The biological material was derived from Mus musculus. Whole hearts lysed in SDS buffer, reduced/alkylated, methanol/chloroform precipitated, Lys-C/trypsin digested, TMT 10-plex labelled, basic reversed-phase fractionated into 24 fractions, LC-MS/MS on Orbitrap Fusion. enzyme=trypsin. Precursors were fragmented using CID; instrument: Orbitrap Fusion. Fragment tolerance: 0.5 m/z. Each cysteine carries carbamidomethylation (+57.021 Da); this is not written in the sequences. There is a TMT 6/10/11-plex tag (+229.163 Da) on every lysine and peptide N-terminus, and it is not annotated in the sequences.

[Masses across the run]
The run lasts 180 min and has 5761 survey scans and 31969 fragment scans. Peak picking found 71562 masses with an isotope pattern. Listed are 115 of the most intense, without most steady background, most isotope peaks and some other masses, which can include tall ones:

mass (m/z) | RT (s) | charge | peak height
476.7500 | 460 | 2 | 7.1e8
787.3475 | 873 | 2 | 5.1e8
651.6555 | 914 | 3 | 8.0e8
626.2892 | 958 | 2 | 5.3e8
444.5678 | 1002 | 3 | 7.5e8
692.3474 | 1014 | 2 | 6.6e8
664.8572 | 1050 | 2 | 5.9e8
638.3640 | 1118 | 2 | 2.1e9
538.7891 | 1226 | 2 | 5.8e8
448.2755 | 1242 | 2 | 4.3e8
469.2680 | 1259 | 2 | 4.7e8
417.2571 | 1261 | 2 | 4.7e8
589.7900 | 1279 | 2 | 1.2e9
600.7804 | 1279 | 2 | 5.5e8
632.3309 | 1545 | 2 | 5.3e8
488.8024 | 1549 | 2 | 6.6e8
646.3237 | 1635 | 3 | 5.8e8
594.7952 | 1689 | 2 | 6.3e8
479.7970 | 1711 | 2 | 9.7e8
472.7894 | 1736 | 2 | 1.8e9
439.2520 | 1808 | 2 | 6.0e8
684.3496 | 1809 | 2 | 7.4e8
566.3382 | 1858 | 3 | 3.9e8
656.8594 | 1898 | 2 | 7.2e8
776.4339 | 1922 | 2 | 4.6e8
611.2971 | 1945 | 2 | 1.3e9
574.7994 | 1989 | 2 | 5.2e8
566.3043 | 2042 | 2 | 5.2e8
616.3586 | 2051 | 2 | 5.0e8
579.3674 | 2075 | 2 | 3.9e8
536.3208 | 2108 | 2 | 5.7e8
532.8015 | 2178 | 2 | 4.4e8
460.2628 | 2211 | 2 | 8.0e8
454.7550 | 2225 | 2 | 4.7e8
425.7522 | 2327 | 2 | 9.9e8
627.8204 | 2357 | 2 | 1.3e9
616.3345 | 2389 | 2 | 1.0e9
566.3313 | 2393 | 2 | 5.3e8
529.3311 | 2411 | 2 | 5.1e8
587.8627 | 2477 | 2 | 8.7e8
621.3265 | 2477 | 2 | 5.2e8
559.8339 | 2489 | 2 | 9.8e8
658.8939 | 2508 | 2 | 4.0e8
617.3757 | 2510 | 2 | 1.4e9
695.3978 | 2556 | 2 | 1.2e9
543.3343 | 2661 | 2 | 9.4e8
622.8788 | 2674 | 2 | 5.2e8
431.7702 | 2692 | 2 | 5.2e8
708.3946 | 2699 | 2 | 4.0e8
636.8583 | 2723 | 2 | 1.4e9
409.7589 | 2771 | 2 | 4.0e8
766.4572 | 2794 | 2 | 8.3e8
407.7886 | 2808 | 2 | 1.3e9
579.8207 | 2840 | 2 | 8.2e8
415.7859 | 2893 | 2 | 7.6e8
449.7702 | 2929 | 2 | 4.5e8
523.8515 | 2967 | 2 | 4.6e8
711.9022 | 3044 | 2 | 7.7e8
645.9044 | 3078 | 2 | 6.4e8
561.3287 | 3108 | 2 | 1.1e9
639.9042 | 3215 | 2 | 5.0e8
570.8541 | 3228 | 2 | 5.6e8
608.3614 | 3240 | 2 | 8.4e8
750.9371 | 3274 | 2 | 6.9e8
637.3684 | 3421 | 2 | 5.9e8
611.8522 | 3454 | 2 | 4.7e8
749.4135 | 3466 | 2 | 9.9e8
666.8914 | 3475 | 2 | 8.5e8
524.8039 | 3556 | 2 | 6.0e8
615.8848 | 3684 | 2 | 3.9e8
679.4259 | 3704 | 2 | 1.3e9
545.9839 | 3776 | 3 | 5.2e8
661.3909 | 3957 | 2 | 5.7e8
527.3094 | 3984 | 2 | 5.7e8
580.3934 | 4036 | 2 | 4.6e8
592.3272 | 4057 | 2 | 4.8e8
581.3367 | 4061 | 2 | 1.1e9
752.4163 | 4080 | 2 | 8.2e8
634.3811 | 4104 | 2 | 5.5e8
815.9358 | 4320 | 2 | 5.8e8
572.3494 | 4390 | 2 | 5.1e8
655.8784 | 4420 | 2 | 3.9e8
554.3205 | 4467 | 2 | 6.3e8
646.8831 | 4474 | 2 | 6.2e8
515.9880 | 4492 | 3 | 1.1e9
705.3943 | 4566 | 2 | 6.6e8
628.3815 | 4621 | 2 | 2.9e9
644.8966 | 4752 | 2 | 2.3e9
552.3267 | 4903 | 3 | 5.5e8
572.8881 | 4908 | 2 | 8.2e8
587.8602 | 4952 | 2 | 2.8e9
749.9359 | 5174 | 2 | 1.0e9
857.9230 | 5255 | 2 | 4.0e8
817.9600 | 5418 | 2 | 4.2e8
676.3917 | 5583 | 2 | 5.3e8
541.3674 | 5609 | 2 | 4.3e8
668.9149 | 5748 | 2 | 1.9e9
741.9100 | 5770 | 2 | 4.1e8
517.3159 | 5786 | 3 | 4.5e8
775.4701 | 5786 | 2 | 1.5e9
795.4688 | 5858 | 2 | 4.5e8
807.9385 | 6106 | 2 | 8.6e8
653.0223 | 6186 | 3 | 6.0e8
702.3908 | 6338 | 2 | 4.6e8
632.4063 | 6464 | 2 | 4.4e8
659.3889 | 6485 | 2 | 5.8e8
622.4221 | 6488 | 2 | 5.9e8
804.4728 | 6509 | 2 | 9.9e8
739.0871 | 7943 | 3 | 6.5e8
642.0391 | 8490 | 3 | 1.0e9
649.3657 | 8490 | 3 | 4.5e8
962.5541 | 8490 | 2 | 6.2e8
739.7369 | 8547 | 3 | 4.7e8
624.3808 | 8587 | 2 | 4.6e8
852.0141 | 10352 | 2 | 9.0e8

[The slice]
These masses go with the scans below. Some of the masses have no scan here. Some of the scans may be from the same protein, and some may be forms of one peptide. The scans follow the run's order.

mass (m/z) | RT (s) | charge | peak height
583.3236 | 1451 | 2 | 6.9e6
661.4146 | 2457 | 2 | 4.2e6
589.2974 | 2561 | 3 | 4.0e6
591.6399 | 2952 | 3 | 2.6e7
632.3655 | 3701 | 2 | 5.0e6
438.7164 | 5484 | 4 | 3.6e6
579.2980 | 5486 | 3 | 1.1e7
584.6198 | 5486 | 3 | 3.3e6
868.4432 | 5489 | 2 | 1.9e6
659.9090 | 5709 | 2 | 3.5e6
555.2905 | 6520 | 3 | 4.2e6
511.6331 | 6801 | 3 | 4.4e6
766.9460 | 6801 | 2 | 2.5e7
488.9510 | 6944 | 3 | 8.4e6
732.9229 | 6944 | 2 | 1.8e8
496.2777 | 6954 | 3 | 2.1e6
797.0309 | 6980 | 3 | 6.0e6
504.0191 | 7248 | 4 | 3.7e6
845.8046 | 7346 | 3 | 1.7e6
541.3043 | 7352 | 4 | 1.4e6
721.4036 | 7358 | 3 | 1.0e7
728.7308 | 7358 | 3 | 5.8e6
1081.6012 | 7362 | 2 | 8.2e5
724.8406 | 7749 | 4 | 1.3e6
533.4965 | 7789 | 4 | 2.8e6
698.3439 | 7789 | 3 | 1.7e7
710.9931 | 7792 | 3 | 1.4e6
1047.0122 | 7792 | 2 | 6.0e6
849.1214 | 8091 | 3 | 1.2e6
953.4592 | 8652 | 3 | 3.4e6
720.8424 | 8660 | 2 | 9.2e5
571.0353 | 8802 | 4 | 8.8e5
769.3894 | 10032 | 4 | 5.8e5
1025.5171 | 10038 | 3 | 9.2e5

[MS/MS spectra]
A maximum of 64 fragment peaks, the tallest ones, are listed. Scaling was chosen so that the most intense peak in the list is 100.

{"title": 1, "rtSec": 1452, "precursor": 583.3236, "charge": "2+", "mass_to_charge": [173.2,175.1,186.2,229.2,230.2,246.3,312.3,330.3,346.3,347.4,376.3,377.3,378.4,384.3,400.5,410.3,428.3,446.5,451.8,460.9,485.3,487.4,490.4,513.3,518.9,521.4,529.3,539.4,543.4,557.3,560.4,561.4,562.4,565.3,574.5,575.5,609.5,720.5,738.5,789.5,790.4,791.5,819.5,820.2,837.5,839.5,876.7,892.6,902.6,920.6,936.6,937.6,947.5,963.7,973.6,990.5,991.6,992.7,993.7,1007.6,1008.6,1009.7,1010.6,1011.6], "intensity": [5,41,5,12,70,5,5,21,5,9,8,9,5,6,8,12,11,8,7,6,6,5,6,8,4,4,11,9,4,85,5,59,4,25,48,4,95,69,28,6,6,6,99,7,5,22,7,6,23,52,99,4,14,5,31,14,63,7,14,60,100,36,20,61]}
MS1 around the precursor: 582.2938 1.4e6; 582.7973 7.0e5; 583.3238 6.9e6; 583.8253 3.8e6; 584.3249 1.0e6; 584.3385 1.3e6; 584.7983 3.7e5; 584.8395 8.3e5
Explained peaks: y1+ +R (175.1), y2+ +A (246.3), y3+ +T (347.4), y4+ +V (446.5), y5+ +Y (609.5), y6+ +E (738.5), y7+ +T (839.5), b2+ +PT (428.3), b3+ +E (557.3), b4+ +Y (720.5), b5+ +V (819.5), b6+ +T (920.6), b7+ +A (991.6), y2-NH3+ (229.2), y3-NH3+ (330.3), b2-H2O+ (410.3), b3-H2O+ (539.4), b6-H2O+ (902.6), b7-H2O+ (973.6), a2+ (400.5), a3+ (529.3), a6+ (892.6), a7+ (963.7), p-H2O++ (574.5), b7+ M+1 (992.7)
First choice: PTEYVTAR
How sure: 99%
Other contenders: none in contention
Protein: Titin (Ttn, A2ASS6)

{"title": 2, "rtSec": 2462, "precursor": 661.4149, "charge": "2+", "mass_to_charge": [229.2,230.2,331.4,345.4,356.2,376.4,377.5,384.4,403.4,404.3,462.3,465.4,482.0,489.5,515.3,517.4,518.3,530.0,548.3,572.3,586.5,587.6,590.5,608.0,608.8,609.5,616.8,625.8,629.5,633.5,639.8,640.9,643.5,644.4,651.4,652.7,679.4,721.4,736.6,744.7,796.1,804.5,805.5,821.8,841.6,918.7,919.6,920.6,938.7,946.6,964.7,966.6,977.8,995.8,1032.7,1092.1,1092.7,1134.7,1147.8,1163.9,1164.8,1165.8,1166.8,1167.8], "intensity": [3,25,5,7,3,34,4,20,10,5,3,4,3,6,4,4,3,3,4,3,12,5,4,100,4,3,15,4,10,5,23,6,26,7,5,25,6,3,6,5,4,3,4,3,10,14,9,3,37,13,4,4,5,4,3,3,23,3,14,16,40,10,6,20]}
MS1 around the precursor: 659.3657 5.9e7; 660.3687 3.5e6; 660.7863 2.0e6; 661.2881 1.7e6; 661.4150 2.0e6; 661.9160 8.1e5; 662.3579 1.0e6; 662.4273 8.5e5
Explained peaks: y1+ +K (376.4), y2+ +I (489.5), y3+ +P (586.5), y4+ +G (643.5), y5+ +T (744.7), y6+ +P (841.6), y7+ +P (938.7), y8+ +G (995.8), b2+ +PG (384.4), b5+ +PPT (679.4), b6+ +G (736.6), b8+ +PI (946.6), a5+ (651.4), a7+ (805.5), p-H2O++ (652.7), y1+ M+1 (377.5), y3+ M+1 (587.6), y4+ M+1 (644.4)
First choice: PGPPTGPIK
How sure: 99%
Other contenders: none in contention
Protein: Titin (Ttn, A2ASS6)

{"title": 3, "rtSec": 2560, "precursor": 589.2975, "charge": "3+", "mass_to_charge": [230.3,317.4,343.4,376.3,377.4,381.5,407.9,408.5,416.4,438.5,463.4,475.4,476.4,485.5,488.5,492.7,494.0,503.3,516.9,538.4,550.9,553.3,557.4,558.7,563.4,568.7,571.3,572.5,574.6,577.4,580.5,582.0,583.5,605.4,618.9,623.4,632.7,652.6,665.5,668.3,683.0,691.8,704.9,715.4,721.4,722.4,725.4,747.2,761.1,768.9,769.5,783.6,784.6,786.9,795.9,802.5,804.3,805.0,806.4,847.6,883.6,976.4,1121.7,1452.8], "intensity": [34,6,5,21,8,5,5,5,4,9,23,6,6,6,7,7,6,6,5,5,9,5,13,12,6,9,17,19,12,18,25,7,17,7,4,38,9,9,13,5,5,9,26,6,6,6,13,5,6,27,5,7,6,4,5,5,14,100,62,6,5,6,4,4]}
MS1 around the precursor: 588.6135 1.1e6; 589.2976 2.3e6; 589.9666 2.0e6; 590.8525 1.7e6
Explained peaks: y1+ +K (376.3), y2+ +S (463.4), y3+ +C (623.4), y5++ +TE[Cation:Na] (438.5), y6+ +T (976.4), y7++ +V (538.4), y9++ +ST (632.7), y10++ +W (725.4), b1+ +S (317.4), b2+ +W (503.3), b9++ (652.6), y3-H2O+ (605.4), b2-H2O+ (485.5), b8-H2O++ (563.4), a2+ (475.4), b8++ or b3-H2O+ (572.5), p-H2O+++ (583.5)
First choice: SWSTVTTECSK and a sodium ion in place of a proton (+21.982 Da), position not fixed by the fragments
How sure: 90%
Other contenders: none in contention
Protein: Titin (Ttn, A2ASS6)

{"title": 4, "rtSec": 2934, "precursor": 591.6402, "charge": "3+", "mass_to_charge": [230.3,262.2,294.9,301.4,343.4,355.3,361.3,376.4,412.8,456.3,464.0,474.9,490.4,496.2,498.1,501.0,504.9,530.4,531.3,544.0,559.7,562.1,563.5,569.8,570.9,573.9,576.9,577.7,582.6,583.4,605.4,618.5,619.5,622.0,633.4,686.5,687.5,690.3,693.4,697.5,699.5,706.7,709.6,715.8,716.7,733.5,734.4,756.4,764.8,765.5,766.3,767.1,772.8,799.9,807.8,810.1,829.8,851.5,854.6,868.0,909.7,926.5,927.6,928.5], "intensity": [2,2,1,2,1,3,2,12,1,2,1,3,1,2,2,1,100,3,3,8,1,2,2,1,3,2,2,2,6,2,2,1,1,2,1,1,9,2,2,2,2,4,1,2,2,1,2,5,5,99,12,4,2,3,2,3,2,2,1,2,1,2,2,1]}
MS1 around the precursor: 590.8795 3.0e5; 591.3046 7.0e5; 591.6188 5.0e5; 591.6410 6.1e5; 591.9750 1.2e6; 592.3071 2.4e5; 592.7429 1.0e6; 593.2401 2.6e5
Explained peaks: no assignments
First choice: unknown

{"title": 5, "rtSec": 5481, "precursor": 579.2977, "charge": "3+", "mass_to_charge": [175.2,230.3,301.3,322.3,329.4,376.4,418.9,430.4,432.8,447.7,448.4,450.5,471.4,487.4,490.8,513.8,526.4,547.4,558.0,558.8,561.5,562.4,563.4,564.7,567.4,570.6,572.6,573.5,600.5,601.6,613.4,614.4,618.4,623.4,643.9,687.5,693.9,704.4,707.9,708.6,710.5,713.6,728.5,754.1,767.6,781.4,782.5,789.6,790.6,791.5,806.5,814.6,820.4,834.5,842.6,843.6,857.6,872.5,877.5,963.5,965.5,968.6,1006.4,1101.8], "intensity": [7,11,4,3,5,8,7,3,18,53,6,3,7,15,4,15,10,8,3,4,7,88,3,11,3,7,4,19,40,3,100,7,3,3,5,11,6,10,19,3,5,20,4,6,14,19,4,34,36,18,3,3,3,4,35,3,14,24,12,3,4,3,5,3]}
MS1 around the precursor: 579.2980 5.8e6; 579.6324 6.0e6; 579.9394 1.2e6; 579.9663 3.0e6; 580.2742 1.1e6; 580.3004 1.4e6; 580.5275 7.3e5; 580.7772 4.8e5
Explained peaks: y1+ +R (175.2), y2+ +F (322.3), y4+ +YQ (613.4), y7++ +GSD[Cation:Na] (447.7), y12++ (704.4), b1+ +V (329.4), b2+ +T (430.4), b3+ +G (487.4), b4+ +L (600.5), b5+ +I (713.6), b6+ +E (842.6), b9++ +GSD[Cation:Na] (562.4), b10++ +Y (643.9), b11++ +Q (707.9), b12++ +F (781.4), y7-NH3+ (877.5), y8-NH3+ (1006.4), b8-H2O+ (968.6), a1+ (301.3), p-H2O+++ (573.5), b4+ M+1 (601.6), y4+ M+1 (614.4), b6+ M+1 (843.6)
First choice: VTGLIEGSDYQFR + a sodium ion in place of a proton (+21.982 Da) (site open)
How sure: 90%
Other contenders: none in contention
Protein: Titin (Ttn, A2ASS6)

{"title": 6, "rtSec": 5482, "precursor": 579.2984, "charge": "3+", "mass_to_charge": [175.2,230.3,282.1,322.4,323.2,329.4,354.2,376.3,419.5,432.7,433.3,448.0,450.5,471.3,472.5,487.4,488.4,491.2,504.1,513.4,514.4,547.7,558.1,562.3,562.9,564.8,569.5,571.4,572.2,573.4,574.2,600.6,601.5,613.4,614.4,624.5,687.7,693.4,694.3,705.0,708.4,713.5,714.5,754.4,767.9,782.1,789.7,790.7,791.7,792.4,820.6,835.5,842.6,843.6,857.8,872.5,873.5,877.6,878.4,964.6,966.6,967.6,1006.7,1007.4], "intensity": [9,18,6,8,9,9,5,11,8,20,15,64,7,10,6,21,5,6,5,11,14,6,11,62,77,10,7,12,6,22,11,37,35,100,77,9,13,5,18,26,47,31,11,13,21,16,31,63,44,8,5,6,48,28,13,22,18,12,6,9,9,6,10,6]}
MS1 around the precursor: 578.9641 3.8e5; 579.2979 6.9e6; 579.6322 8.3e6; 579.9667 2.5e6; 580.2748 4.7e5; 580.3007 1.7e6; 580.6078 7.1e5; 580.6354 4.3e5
The same precursor as scan 5 and at about the same time. Recurring here: scan 5's b4+, b5+, b6+, b9++, y1+, y2+, y4+ and y7++.
Explained peaks: y1+ +R (175.2), y2+ +F (322.4), y4+ +YQ (613.4), y6++ +SD[Cation:Na] (419.5), y7++ +G (448.0), b1+ +V (329.4), b3+ +TG (487.4), b4+ +L (600.6), b5+ +I (713.5), b6+ +E (842.6), b9++ +GSD[Cation:Na] (562.3), p-H2O+++ (573.4), b3+ M+1 (488.4), b5+ M+1 (714.5), b6+ M+1 (843.6)
First choice: VTGLIEGSDYQFR with a sodium ion in place of a proton (+21.982 Da); the site is not settled
How sure: 90%
Other contenders: none in contention
Protein: Titin (Ttn, A2ASS6)

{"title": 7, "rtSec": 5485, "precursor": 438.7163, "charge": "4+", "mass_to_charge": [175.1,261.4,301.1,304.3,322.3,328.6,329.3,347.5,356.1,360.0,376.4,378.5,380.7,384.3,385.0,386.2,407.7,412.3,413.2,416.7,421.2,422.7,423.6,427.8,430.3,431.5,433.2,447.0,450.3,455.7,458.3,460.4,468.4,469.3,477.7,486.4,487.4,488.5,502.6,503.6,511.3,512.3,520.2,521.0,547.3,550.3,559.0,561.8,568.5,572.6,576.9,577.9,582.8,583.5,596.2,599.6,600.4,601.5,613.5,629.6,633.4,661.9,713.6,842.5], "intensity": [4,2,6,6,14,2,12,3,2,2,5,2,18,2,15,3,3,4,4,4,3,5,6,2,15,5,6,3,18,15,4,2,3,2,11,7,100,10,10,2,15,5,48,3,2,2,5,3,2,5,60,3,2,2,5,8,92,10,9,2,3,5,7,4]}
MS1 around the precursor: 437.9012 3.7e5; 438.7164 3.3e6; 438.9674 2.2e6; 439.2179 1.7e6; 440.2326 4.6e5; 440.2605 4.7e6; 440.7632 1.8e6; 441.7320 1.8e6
Against scan 6, the neutral mass is about 15.96 Da heavier. Shared peaks include that scan's b1+, b3+, b4+, b5+, b6+, y2+ and y4+. Moved by the same mass, divided by the ion's charge: scan 6's y7++ to 455.7.
Explained peaks: y2+ +FR (322.3), y3+ +Q (450.3), y4+ +Y (613.5), y7++ +GSD[Cation:Ca] (455.7), y8++ +E (520.2), y9++ +I (576.9), y10++ +L (633.4), y11++ +G (661.9), b1+ +V (329.3), b2+ +T (430.3), b3+ +G (487.4), b4+ +L (600.4), b5+ +I (713.6), b6+ +E (842.5), y8-H2O++ (511.3), b3+ M+1 (488.5), b4+ M+1 (601.5)
First choice: VTGLIEGSDYQFR, carrying a calcium ion in place of two protons (+37.947 Da) at an undetermined site
How sure: 90%
Other contenders: none in contention
Protein: Titin (Ttn, A2ASS6)

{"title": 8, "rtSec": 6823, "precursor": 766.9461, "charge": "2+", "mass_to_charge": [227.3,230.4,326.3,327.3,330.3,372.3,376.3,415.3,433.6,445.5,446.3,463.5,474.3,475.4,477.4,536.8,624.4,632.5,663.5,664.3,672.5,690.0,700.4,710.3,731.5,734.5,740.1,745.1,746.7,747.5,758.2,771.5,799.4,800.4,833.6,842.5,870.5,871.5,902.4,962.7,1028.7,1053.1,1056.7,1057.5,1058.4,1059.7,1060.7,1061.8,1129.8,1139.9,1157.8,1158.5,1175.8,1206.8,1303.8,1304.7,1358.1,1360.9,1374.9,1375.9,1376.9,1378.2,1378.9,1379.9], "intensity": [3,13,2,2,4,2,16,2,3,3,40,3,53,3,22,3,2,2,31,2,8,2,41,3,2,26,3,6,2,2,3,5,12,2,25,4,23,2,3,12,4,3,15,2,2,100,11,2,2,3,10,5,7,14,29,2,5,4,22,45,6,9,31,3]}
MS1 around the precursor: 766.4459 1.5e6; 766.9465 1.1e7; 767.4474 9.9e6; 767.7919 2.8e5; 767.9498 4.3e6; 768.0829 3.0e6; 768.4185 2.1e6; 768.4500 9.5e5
Explained peaks: y1+ +K (376.3), y2+ +T (477.4), y3+ +W (663.5), y4+ +A (734.5), y5+ +V (833.6), y6+ +E (962.7), y7+ +P (1059.7), y8+ +F (1206.8), b2+ +PF (474.3), b4+ +PE (700.4), b5+ +V (799.4), b6+ +A (870.5), b7+ +W (1056.7), b8+ +T (1157.8), a2+ (446.3), a4+ (672.5), a5+ (771.5), a6+ (842.5), a7+ (1028.7), p-H2O++ (758.2), b2+ M+1 (475.4), y3+ M+1 (664.3), b5+ M+1 (800.4), b6+ M+1 (871.5), b7+ M+1 (1057.5), y7+ M+1 (1060.7)
First choice: PFPEVAWTK
How sure: 99%
Other contenders: none in contention
Protein: Titin (Ttn, A2ASS6)

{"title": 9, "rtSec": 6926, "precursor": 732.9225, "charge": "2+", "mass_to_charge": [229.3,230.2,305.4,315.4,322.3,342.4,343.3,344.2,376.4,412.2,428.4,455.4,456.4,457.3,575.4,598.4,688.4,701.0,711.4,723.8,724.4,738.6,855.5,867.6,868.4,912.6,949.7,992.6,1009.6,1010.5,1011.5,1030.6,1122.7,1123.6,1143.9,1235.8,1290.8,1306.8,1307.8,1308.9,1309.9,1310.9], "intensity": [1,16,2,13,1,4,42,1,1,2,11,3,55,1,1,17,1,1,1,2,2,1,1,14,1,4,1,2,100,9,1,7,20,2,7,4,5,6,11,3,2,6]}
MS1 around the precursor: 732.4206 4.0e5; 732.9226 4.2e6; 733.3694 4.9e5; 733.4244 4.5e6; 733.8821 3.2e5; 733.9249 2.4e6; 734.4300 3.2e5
Explained peaks: y2+ +FR (322.3), y4+ +YI (598.4), y7+ +GQE (912.6), y8+ +P (1009.6), y9+ +I (1122.7), b1+ +L (343.3), b2+ +I (456.4), b5+ +PGQ (738.6), b6+ +E (867.6), b7+ +Y (1030.6), b8+ +I (1143.9), b9+ +F (1290.8), y8-NH3+ (992.6), a1+ (315.4), a2+ (428.4), b2+ M+1 (457.3), b6+ M+1 (868.4), y8+ M+1 (1010.5), y9+ M+1 (1123.6)
First choice: LIPGQEYIFR
How sure: 99%
Other contenders: none in contention
Protein: Titin (Ttn, A2ASS6)

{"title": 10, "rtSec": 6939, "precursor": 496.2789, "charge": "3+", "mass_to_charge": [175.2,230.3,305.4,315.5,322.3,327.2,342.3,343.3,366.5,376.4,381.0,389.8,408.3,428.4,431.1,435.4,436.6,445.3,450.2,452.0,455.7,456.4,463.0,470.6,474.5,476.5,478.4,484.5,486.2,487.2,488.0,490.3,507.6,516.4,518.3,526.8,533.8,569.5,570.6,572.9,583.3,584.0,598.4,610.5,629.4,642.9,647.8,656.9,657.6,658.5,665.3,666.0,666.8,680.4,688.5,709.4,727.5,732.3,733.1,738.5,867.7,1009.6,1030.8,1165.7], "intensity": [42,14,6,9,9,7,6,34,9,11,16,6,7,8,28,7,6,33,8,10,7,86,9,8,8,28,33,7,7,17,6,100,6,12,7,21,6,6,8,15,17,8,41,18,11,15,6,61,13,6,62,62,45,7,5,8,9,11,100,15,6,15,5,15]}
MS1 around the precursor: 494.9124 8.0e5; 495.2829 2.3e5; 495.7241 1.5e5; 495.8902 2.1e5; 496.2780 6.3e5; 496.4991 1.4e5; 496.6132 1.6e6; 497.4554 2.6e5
Relative to scan 9, the neutral mass is about 21.98 Da heavier. The peaks in common include that scan's b1+, b2+, b5+, y2+ and y4+. Shifted by that mass: that scan's b8+ to 1165.7.
Explained peaks: y1+ +R (175.2), y2+ +F (322.3), y3+ +I (435.4), y4+ +Y (598.4), y8++ (516.4), y9++ +I (572.9), b1+ +L (343.3), b2+ +I (456.4), b4+ +PG (610.5), b5+ +Q (738.5), b6++ +E[Cation:Na] (445.3), b7++ +Y (526.8), b8+ +I (1165.7), b8++ (583.3), b9++ +F (656.9), b9-H2O++ (647.8), a2+ (428.4), p-H2O+++ (490.3)
First choice: LIPGQEYIFR + a sodium ion in place of a proton (+21.982 Da) (site open)
How sure: 90%
Other contenders: none in contention
Protein: Titin (Ttn, A2ASS6)

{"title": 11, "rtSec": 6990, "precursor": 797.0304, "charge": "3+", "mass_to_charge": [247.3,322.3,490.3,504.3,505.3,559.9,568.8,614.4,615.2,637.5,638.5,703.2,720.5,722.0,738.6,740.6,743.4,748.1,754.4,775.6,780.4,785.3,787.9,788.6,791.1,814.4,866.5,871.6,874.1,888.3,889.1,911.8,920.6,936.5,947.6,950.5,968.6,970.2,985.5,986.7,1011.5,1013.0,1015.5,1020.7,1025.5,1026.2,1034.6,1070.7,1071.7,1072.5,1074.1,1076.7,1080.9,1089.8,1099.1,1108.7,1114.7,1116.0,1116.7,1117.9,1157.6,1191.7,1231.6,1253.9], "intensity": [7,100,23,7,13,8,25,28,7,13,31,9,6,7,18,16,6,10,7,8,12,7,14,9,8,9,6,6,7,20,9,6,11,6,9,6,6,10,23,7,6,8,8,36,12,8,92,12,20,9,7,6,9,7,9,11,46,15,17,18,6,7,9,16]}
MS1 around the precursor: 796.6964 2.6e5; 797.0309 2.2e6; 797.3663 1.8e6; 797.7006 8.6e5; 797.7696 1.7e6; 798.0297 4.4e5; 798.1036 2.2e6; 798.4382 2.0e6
Explained peaks: y2+ +FR (322.3), y4+ +YE (614.4), y5+ +E (743.4), y6+ +Q (871.6), y7+ +N (985.5), y8++ +E[Cation:Na] (568.8), y15++ (950.5), b2+ +ME (490.3), b3+ +F (637.5), b4+ +T (738.6), b10++ (703.2), b13++ +NQE (888.3), b14++ +Y (970.2), b15++ +E (1034.6), y8-H2O++ (559.9), b4-H2O+ (720.5), b6-H2O+ (920.6), b16-H2O++ (1099.1), b7+ or b15-H2O++ (1025.5), p-H2O+++ (791.1), y4+ M+1 (615.2)
First choice: MEFTVTSLDENQEYEFR with a sodium ion in place of a proton (+21.982 Da) (unlocalised)
How sure: 90%
Other contenders: none in contention
Protein: Titin (Ttn, A2ASS6)

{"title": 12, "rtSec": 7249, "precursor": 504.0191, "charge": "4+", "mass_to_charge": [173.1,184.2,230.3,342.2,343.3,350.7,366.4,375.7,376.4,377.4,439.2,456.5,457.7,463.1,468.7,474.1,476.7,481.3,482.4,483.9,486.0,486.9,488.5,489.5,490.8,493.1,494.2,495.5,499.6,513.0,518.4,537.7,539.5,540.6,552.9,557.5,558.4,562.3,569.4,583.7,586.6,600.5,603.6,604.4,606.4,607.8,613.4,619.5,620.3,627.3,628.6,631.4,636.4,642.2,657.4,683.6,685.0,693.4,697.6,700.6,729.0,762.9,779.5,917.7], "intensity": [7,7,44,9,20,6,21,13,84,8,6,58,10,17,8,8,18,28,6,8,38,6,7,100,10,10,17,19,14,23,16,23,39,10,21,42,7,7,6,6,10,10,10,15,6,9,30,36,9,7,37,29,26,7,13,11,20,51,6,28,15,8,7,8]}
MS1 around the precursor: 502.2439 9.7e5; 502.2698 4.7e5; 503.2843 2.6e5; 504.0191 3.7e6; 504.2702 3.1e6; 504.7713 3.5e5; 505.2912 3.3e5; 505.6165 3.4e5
Explained peaks: no assignments
First choice: unidentified

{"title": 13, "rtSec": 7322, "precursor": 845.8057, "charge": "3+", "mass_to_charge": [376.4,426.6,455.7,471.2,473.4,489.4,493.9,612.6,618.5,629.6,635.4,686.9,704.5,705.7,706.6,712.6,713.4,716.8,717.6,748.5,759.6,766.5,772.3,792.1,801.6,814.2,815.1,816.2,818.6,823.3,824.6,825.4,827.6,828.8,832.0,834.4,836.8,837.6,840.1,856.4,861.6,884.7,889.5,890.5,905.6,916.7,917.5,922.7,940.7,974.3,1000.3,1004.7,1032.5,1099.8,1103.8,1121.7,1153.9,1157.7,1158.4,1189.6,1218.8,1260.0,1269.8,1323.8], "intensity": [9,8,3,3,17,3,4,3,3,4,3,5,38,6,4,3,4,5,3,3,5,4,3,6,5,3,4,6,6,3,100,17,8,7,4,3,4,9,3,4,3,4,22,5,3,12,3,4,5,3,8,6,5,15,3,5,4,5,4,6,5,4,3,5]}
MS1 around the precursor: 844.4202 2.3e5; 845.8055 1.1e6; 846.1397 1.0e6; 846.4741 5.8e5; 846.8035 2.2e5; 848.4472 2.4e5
Explained peaks: y1+ +K (376.4), y2+ +P (473.4), y3+ +R (629.6), y5+ +EM[Oxidation] (905.6), y6+ +V (1004.7), y7+ +V (1103.8), y9+ +GY (1323.8), y15++ (916.7), y16++ +D (974.3), b2+ +PV (426.6), b4+ +YD (704.5), b6+ +GG (818.6), b7+ +A (889.5), b9+ +PI (1099.8), b11+ +IG (1269.8), b11++ (635.4), y4-NH3+ (759.6), b4+ M+1 (705.7), b7+ M+1 (890.5)
First choice: PVYDGGAPIIGYVVEM[Oxidation]RPK
How sure: 98%
Other contenders: none in contention
Protein: Titin (Ttn, A2ASS6)

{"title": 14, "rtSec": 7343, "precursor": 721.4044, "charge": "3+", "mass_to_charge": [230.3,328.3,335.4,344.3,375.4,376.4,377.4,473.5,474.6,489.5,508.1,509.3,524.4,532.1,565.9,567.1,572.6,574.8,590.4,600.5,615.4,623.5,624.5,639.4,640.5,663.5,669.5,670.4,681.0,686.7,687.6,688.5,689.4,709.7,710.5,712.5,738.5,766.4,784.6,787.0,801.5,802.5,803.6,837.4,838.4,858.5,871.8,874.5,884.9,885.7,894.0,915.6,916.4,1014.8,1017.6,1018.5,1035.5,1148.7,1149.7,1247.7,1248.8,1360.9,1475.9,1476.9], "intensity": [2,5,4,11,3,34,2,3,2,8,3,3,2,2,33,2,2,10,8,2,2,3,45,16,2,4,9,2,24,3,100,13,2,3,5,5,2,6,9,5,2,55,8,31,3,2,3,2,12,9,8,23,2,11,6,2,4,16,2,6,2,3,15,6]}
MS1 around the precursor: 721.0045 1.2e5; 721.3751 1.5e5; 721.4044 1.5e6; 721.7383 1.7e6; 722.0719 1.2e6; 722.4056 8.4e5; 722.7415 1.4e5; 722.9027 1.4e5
Explained peaks: y1+ +K (376.4), y2+ +I (489.5), y3+ +T (590.4), y4+ +P (687.6), y4++ (344.3), y5+ +D (802.5), y6+ +L (915.6), y7+ +V (1014.8), y7++ (508.1), y10++ +PTI (663.5), b4+ (766.4), b7+ +APT (1035.5), b8+ +I (1148.7), b8++ (574.8), b9+ +V (1247.7), b9++ (624.5), b10+ +L (1360.9), b10++ (681.0), b11+ +D (1475.9), b12++ +P (787.0), b14++ +TI (894.0), y4-H2O+ (669.5), y5-H2O+ (784.6), b7-H2O+ (1017.6), b8-H2O++ (565.9), b14-H2O++ (884.9), b5+ or b13++ (837.4), y1+ M+1 (377.4), y4-H2O+ M+1 (670.4), y4+ M+1 (688.5), y5+ M+1 (803.6), b7-H2O+ M+1 (1018.5), b8+ M+1 (1149.7), b9+ M+1 (1248.8), b11+ M+1 (1476.9)
First choice: DEYEAPTIVLDPTIK
How sure: 99%
Other contenders: none in contention
Protein: Titin (Ttn, A2ASS6)

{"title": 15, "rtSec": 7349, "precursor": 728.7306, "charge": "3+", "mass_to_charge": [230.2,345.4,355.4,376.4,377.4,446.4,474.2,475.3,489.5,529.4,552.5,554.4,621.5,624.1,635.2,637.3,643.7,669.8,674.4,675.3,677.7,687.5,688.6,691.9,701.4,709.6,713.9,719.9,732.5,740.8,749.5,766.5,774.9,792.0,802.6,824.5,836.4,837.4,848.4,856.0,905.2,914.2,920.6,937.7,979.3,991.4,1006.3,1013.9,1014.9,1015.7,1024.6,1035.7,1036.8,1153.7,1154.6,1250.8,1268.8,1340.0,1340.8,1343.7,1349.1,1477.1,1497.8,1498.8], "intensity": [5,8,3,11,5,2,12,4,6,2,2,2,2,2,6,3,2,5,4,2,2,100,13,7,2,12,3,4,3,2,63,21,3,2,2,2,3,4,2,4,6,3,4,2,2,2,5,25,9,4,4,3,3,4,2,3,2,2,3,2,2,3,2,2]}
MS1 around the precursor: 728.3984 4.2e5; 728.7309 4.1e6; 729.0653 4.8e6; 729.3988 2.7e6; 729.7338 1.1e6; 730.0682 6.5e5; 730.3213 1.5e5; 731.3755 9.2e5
Relative to scan 14, the neutral mass is about 21.98 Da heavier. The peaks in common include scan 14's b4+, b7+, y1+, y2+ and y4+. Shifted by that mass, divided by the ion's charge: scan 14's b11+ to 1497.8, b14++ to 905.2, y5+ to 824.5, y6+ to 937.7, y7+ to 1036.8.
Explained peaks: y1+ +K (376.4), y2+ +I (489.5), y4+ +PT (687.5), y5+ +D[Cation:Na] (824.5), y6+ +L (937.7), y7+ +V (1036.8), y9+ +TI (1250.8), y10++ +P (674.4), y11++ +A (709.6), y12++ +E (774.9), y13++ +Y (856.0), b1+ +D (345.4), b2+ +E (474.2), b3+ +Y (637.3), b4+ +E (766.5), b5+ +A (837.4), b7+ +PT (1035.7), b11+ (1497.8), b11++ (749.5), b14++ +PTI (905.2), a2+ (446.4), b2+ M+1 (475.3), y4+ M+1 (688.6)
First choice: DEYEAPTIVLDPTIK with a sodium ion in place of a proton (+21.982 Da); the site is not settled
How sure: 90%
Other contenders: none in contention
Protein: Titin (Ttn, A2ASS6)

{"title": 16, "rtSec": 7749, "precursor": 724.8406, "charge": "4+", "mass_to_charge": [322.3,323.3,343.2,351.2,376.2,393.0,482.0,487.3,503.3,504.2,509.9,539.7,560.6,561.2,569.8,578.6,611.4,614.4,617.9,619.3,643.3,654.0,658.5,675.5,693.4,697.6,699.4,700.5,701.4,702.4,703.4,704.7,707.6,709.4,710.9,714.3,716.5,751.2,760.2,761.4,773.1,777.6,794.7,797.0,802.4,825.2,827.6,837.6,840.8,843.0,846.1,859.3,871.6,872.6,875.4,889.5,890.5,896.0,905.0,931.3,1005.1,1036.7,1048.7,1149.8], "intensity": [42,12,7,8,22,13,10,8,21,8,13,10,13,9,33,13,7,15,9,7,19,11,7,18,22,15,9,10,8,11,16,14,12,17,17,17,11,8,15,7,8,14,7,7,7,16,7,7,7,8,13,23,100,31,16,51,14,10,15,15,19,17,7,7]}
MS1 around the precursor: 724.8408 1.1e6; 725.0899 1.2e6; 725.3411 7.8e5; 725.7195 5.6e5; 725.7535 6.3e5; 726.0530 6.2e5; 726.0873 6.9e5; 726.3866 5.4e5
Explained peaks: y2+ +FR (322.3), y4+ +YE (614.4), y6+ +QM[Oxidation] (889.5), y8++ +EH (578.6), y10++ +LD[Cation:Na] (703.4), y11++ +N (760.2), y12++ +E (825.2), y14++ +LV (931.3), y16+++ +SF (699.4), b1+ +L (343.2), b2+ +C (503.3), b5+ +PTT (802.4), b7+ +SF (1036.7), b8+ +L (1149.8), b13++ (871.6), b2+ M+1 (504.2), y6+ M+1 (890.5)
First choice: LCPTTSFLVENLDEHQM[Oxidation]YEFR + a sodium ion in place of a proton (+21.982 Da) (site open)
How sure: 90%
Other contenders: none in contention
Protein: Titin (Ttn, A2ASS6)

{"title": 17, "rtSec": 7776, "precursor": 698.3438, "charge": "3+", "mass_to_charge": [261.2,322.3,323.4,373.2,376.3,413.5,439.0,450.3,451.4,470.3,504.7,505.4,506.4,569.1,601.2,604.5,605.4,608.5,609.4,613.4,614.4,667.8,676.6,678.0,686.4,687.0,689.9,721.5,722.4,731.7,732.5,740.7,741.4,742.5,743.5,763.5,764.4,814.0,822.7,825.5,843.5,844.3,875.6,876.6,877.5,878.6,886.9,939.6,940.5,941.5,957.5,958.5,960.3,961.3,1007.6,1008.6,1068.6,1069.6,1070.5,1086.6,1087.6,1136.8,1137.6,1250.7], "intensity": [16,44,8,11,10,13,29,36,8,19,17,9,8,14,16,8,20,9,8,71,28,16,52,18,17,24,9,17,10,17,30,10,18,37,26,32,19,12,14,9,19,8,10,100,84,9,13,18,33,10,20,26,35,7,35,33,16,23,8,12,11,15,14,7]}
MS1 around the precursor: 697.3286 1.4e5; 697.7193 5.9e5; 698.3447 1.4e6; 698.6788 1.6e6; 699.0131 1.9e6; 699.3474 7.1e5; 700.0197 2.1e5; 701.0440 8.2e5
Explained peaks: y2+ +FR (322.3), y3+ +Q (450.3), y4+ +Y (613.4), y5+ +E (742.5), y6+ +T (843.5), y7+ +N (957.5), y8+ +E (1086.6), b3+ +FEV (605.4), b5+ +TG (763.5), b6+ +L (876.6), b7+ +M (1007.6), b8+ +E (1136.8), b8++ (569.1), b9+ +N (1250.7), b10++ +T (676.6), b12++ +EY (822.7), b14++ +QF (960.3), y6-H2O+ (825.5), y8-H2O+ (1068.6), y3+ M+1 (451.4), y4+ M+1 (614.4), b5+ M+1 (764.4), y6+ M+1 (844.3)
First choice: FEVTGLMENTEYQFR
How sure: 99%
Other contenders: none in contention
Protein: Titin (Ttn, A2ASS6)

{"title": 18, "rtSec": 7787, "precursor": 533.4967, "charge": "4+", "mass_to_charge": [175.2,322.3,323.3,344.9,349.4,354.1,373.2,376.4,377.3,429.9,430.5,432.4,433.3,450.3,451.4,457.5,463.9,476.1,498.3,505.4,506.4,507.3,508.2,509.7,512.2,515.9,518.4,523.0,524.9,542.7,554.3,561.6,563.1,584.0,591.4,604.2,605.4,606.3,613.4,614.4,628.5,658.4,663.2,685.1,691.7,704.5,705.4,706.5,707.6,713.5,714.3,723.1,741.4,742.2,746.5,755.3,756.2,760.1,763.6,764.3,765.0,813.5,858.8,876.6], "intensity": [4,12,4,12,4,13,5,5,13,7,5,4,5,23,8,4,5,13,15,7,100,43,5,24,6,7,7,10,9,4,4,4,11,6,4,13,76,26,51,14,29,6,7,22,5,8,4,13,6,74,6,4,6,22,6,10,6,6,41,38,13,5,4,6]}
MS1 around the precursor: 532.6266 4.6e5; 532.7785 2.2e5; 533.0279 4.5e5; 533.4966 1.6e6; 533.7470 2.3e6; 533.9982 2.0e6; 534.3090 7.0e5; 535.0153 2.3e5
Against scan 17, this peptide measures about 37.95 Da heavier. Recurring here: scan 17's b3+, b6+, y2+, y3+ and y4+.
Explained peaks: y1+ +R (175.2), y2+ +F (322.3), y3+ +Q (450.3), y4+ +Y (613.4), y8++ (563.1), y9++ +M (628.5), y10++ +L (685.1), y11++ +G (713.5), y12++ +T (764.3), y13++ +V (813.5), b1+ +F (377.3), b2+ +E (506.4), b3+ +V (605.4), b4+ +T (706.5), b6+ +GL (876.6), b11++ (760.1), y3-H2O+ (432.4), y3-NH3+ (433.3), y11-H2O++ (704.5), a1+ (349.4), y3+ M+1 (451.4), b2+ M+1 (507.3), b3+ M+1 (606.3), y4+ M+1 (614.4), b4+ M+1 (707.6)
First choice: FEVTGLMENTEYQFR + a calcium ion in place of two protons (+37.947 Da) (site open)
How sure: 90%
Other contenders: none in contention
Protein: Titin (Ttn, A2ASS6)

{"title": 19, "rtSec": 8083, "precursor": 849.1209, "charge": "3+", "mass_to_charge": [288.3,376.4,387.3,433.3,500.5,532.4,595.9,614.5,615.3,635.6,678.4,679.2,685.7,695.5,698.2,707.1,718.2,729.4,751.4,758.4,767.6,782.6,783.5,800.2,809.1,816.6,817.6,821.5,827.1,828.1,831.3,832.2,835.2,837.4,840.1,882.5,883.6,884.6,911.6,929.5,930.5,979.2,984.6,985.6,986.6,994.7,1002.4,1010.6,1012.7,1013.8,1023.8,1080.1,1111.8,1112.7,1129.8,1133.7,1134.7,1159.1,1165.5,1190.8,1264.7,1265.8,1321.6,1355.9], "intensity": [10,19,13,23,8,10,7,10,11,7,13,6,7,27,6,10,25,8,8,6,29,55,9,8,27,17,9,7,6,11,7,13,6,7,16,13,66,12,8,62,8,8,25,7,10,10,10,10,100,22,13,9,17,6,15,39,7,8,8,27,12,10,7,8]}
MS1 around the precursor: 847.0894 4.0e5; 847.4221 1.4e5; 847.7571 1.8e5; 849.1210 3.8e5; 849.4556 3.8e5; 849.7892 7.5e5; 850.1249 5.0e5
Explained peaks: y2+ +IR (288.3), y3+ +V (387.3), y4+ +L (500.5), y6+ +NA (685.7), y7+ +P (782.6), y8+ +T (883.6), y9+ +E (1012.7), y10+ +V (1111.8), y12+ +PF (1355.9), y12++ (678.4), y13++ +G (707.1), y15++ +GM[Oxidation] (809.1), b4+ (614.5), b5+ +N[Deamidated] (729.4), b6+ +S (816.6), b7+ +I (929.5), b8+ +G (986.6), b9+ +M[Oxidation] (1133.7), b10+ +G (1190.8), b12++ +PF (718.2), b13++ +V (767.6), b14++ +E (832.2), b15++ +T (882.5), b18++ +PNA (1023.8), b19++ +L (1080.1), b20++ +V (1129.8), y9-H2O+ (994.7), y13-H2O++ (698.2), y15-H2O++ (800.2), b7-H2O+ (911.6), b11-H2O++ (635.6), b13-H2O++ (758.4), b17-H2O++ (979.2), y7+ M+1 (783.5), b6+ M+1 (817.6), y8+ M+1 (884.6), b7+ M+1 (930.5), y9+ M+1 (1013.8), y10+ M+1 (1112.7), b9+ M+1 (1134.7)
First choice: IAAEN[Deamidated]SIGM[Oxidation]GPFVETPNALVIR
How sure: 90%
Other contenders: none in contention
Protein: Titin (Ttn, A2ASS6)

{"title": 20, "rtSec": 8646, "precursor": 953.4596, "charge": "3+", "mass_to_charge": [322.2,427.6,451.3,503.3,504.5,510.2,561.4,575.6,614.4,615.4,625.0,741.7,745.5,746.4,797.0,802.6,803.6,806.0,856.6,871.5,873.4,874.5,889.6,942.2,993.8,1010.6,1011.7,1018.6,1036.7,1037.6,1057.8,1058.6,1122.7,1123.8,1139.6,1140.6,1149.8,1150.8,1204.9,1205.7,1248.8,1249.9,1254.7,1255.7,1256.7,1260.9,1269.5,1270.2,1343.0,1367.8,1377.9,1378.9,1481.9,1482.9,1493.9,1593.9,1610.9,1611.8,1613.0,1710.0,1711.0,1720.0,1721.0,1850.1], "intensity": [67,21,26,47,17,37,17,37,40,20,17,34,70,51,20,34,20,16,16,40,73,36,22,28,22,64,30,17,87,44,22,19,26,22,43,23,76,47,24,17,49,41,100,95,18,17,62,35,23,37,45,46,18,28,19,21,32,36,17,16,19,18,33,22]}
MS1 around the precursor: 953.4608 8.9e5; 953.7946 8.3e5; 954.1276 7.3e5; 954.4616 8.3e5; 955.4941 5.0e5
Compared with scan 16, this peptide measures about 37.98 Da lighter. Shared peaks include scan 16's b2+, b5+, b7+, b8+, y2+ and y4+. Moved by the same mass, divided by the ion's charge: scan 16's y11++ to 741.7, y12++ to 806.0.
Explained peaks: y2+ +FR (322.2), y3+ +E (451.3), y4+ +Y (614.4), y5+ +M (745.5), y6+ +Q (873.4), y7+ +H (1010.6), y8+ +E (1139.6), y9+ +D (1254.7), y10+ +L (1367.8), y11+ +N (1481.9), y11++ (741.7), y12+ +E (1610.9), y12++ (806.0), y13+ +V (1710.0), b2+ +LC (503.3), b5+ +PTT (802.6), b6+ +S (889.6), b7+ +F (1036.7), b8+ +L (1149.8), b8++ (575.6), b9+ +V (1248.8), b9++ (625.0), b10+ +E (1377.9), b13+ +NLD (1720.0), b15++ +EH (993.8), b16++ +Q (1057.8), b18++ +MY (1204.9), b19++ +E (1269.5), b20++ +F (1343.0), y6-NH3+ (856.6), y12-H2O++ (797.0), b7-H2O+ (1018.6), y4+ M+1 (615.4), b5+ M+1 (803.6), y6+ M+1 (874.5), y7+ M+1 (1011.7), b7+ M+1 (1037.6), y8+ M+1 (1140.6), b8+ M+1 (1150.8), b9+ M+1 (1249.9), y9+ M+1 (1255.7), b10+ M+1 (1378.9), y12+ M+1 (1611.8), y13+ M+1 (1711.0)
First choice: LCPTTSFLVENLDEHQMYEFR
How sure: 99%
Other contenders: none in contention
Protein: Titin (Ttn, A2ASS6)

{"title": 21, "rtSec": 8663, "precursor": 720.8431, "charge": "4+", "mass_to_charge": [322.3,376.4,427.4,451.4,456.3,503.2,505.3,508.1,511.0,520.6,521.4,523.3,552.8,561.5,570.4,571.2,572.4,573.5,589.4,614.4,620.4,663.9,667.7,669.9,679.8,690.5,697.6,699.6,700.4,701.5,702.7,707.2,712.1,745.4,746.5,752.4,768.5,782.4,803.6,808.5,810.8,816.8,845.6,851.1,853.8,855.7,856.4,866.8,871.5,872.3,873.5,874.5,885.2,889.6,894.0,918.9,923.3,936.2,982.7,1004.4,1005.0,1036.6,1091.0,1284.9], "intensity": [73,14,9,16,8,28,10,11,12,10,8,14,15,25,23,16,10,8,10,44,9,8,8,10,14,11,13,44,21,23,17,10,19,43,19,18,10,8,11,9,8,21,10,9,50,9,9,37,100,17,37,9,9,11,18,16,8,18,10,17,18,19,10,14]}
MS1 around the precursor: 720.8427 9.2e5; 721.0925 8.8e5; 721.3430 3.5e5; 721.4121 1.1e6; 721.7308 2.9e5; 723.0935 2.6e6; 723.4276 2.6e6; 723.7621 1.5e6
Compared with scan 16, this peptide measures about 15.99 Da lighter. Shared peaks include that scan's b7+, y2+ and y4+. Moved by the same mass, divided by the ion's charge: that scan's y6+ to 873.5, y8++ to 570.4, y12++ to 816.8.
Explained peaks: y2+ +FR (322.3), y3+ +E (451.4), y4+ +Y (614.4), y5+ +M (745.4), y6+ +Q (873.5), y8++ +EH (570.4), y10+++ +LD (456.3), y12++ +E[Cation:Na]N (816.8), y13++ +V (866.8), b4+ (701.5), b6+ +TS (889.6), b7+ +F (1036.6), b10++ +LVE[Cation:Na] (700.4), b14++ (936.2), y6-NH3+ (856.4), b13++ or b6-H2O+ (871.5), y5+ M+1 (746.5), y6+ M+1 (874.5)
First choice: LCPTTSFLVENLDEHQMYEFR and a sodium ion in place of a proton (+21.982 Da), position not fixed by the fragments
How sure: 90%
Other contenders: none in contention
Protein: Titin (Ttn, A2ASS6)

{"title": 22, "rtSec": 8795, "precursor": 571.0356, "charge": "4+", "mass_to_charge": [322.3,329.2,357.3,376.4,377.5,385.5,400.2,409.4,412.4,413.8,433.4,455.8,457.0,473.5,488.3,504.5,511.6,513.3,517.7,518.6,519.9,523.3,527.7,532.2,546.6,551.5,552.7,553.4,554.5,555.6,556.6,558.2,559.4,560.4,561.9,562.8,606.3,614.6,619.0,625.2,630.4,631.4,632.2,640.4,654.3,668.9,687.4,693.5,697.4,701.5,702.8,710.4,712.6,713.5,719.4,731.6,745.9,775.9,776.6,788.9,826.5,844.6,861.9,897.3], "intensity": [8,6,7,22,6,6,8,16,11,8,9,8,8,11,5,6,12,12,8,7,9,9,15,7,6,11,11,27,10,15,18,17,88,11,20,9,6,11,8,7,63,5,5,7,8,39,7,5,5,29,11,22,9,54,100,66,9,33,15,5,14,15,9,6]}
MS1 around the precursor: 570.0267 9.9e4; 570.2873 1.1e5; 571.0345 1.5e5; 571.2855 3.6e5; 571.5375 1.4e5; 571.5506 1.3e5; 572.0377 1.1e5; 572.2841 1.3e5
Explained peaks: y2+ +FR (322.3), y3+ +S (409.4), y5+ +EY (701.5), y10++ (640.4), y11++ +G (668.9), y12++ +T (719.4), y13++ +I (775.9), b1+ +V (329.2), b3+ +TE (559.4), b4+ +A (630.4), b5+ +T (731.6), b6+ +I (844.6), b2-H2O+ (412.4), b5-H2O+ (713.5), y14++ or b6-H2O+ (826.5), b3+ M+1 (560.4)
First choice: VTEATITGLIQGEEYSFR, carrying a calcium ion in place of two protons (+37.947 Da) at an undetermined site
How sure: 90%
Other contenders: none in contention
Protein: Titin (Ttn, A2ASS6)

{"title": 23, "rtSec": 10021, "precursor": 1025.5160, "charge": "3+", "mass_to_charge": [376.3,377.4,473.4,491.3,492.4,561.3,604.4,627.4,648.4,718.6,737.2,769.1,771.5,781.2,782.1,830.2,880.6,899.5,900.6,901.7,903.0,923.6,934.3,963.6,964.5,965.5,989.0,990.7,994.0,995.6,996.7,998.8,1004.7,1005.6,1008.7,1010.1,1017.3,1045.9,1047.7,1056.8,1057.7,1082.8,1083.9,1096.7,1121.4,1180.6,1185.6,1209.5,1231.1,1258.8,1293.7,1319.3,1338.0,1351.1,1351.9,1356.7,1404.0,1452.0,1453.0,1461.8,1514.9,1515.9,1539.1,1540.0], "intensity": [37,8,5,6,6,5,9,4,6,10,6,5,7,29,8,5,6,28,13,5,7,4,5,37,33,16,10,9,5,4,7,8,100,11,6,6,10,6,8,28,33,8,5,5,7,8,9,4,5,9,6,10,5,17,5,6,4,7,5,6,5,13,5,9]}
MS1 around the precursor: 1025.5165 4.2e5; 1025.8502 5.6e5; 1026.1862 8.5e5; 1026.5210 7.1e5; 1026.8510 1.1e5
Explained peaks: y1+ +K (376.3), y2+ +D (491.3), y3+ +I (604.4), y5+ +YI (880.6), y9+ (1338.0), y14++ (903.0), y17++ +PPL (1056.8), y18++ +E (1121.4), b3+ +AM[Oxidation]L (561.3), b4+ +S (648.4), b6+ +WE (963.6), b11++ (769.1), b16++ (990.7), y2-H2O+ (473.4), y1+ M+1 (377.4)
First choice: AM[Oxidation]LSWEPPLEDGGSEITNYIIDK, carrying a sodium ion in place of a proton (+21.982 Da) at an undetermined site
How sure: 90%
Other contenders: none in contention
Protein: Titin (Ttn, A2ASS6)

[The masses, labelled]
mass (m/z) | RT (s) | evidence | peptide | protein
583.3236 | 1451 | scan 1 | PTEYVTAR | Ttn
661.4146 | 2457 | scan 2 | PGPPTGPIK | Ttn
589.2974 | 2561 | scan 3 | SWSTVTTECSK + a sodium ion in place of a proton (+21.982 Da) (site open) | Ttn
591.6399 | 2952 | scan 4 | not assigned | -
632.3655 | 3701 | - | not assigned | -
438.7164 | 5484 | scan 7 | VTGLIEGSDYQFR, carrying a calcium ion in place of two protons (+37.947 Da) at an undetermined site | Ttn
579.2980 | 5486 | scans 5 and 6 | VTGLIEGSDYQFR plus a sodium ion in place of a proton (+21.982 Da), site not determined | Ttn
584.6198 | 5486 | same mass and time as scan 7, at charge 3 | VTGLIEGSDYQFR and a calcium ion in place of two protons (+37.947 Da), position not fixed by the fragments | Ttn
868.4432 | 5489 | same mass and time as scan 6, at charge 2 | VTGLIEGSDYQFR + a sodium ion in place of a proton (+21.982 Da) (site open) | Ttn
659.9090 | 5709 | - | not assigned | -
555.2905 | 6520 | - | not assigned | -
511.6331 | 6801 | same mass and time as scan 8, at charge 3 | PFPEVAWTK | Ttn
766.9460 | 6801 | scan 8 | PFPEVAWTK | Ttn
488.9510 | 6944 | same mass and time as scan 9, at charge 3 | LIPGQEYIFR | Ttn
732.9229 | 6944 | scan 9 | LIPGQEYIFR | Ttn
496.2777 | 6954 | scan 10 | LIPGQEYIFR and a sodium ion in place of a proton (+21.982 Da), position not fixed by the fragments | Ttn
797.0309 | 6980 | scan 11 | MEFTVTSLDENQEYEFR + a sodium ion in place of a proton (+21.982 Da) (site open) | Ttn
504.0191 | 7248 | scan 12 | not assigned | -
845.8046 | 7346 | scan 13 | PVYDGGAPIIGYVVEM[Oxidation]RPK | Ttn
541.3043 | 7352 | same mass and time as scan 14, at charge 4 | DEYEAPTIVLDPTIK | Ttn
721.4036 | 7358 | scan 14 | DEYEAPTIVLDPTIK | Ttn
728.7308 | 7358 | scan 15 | DEYEAPTIVLDPTIK plus a sodium ion in place of a proton (+21.982 Da), site not determined | Ttn
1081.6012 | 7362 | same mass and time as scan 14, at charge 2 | DEYEAPTIVLDPTIK | Ttn
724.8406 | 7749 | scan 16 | LCPTTSFLVENLDEHQM[Oxidation]YEFR with a sodium ion in place of a proton (+21.982 Da) (unlocalised) | Ttn
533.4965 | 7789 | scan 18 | FEVTGLMENTEYQFR with a calcium ion in place of two protons (+37.947 Da); the site is not settled | Ttn
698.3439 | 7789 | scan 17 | FEVTGLMENTEYQFR | Ttn
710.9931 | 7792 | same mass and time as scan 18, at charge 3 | FEVTGLMENTEYQFR with a calcium ion in place of two protons (+37.947 Da) (unlocalised) | Ttn
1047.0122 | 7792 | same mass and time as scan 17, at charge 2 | FEVTGLMENTEYQFR | Ttn
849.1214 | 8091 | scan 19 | IAAEN[Deamidated]SIGM[Oxidation]GPFVETPNALVIR | Ttn
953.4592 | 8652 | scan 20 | LCPTTSFLVENLDEHQMYEFR | Ttn
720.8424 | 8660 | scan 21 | LCPTTSFLVENLDEHQMYEFR with a sodium ion in place of a proton (+21.982 Da) (unlocalised) | Ttn
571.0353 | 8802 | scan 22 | VTEATITGLIQGEEYSFR plus a calcium ion in place of two protons (+37.947 Da), site not determined | Ttn
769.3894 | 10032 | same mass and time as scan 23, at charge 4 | AM[Oxidation]LSWEPPLEDGGSEITNYIIDK and a sodium ion in place of a proton (+21.982 Da), position not fixed by the fragments | Ttn
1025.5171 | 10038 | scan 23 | AM[Oxidation]LSWEPPLEDGGSEITNYIIDK with a sodium ion in place of a proton (+21.982 Da) (unlocalised) | Ttn

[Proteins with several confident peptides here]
- Scans 1, 2, 3, 5, 6, 7, 8, 9, 10, 11, 13, 14, 15, 16, 17, 18, 19, 20, 21, 22 and 23: 14 peptides of Titin (Ttn, A2ASS6). These scans cover residues 17137-17157, 18171-18183, 18479-18500, 20018-20026, 20309-20327, 20349-20365, 20845-20854, 20969-20976, 21194-21216, 21438-21452, 21621-21631, 22160-22174, 22948-22956 and 23892-23909 of its 35213 residues.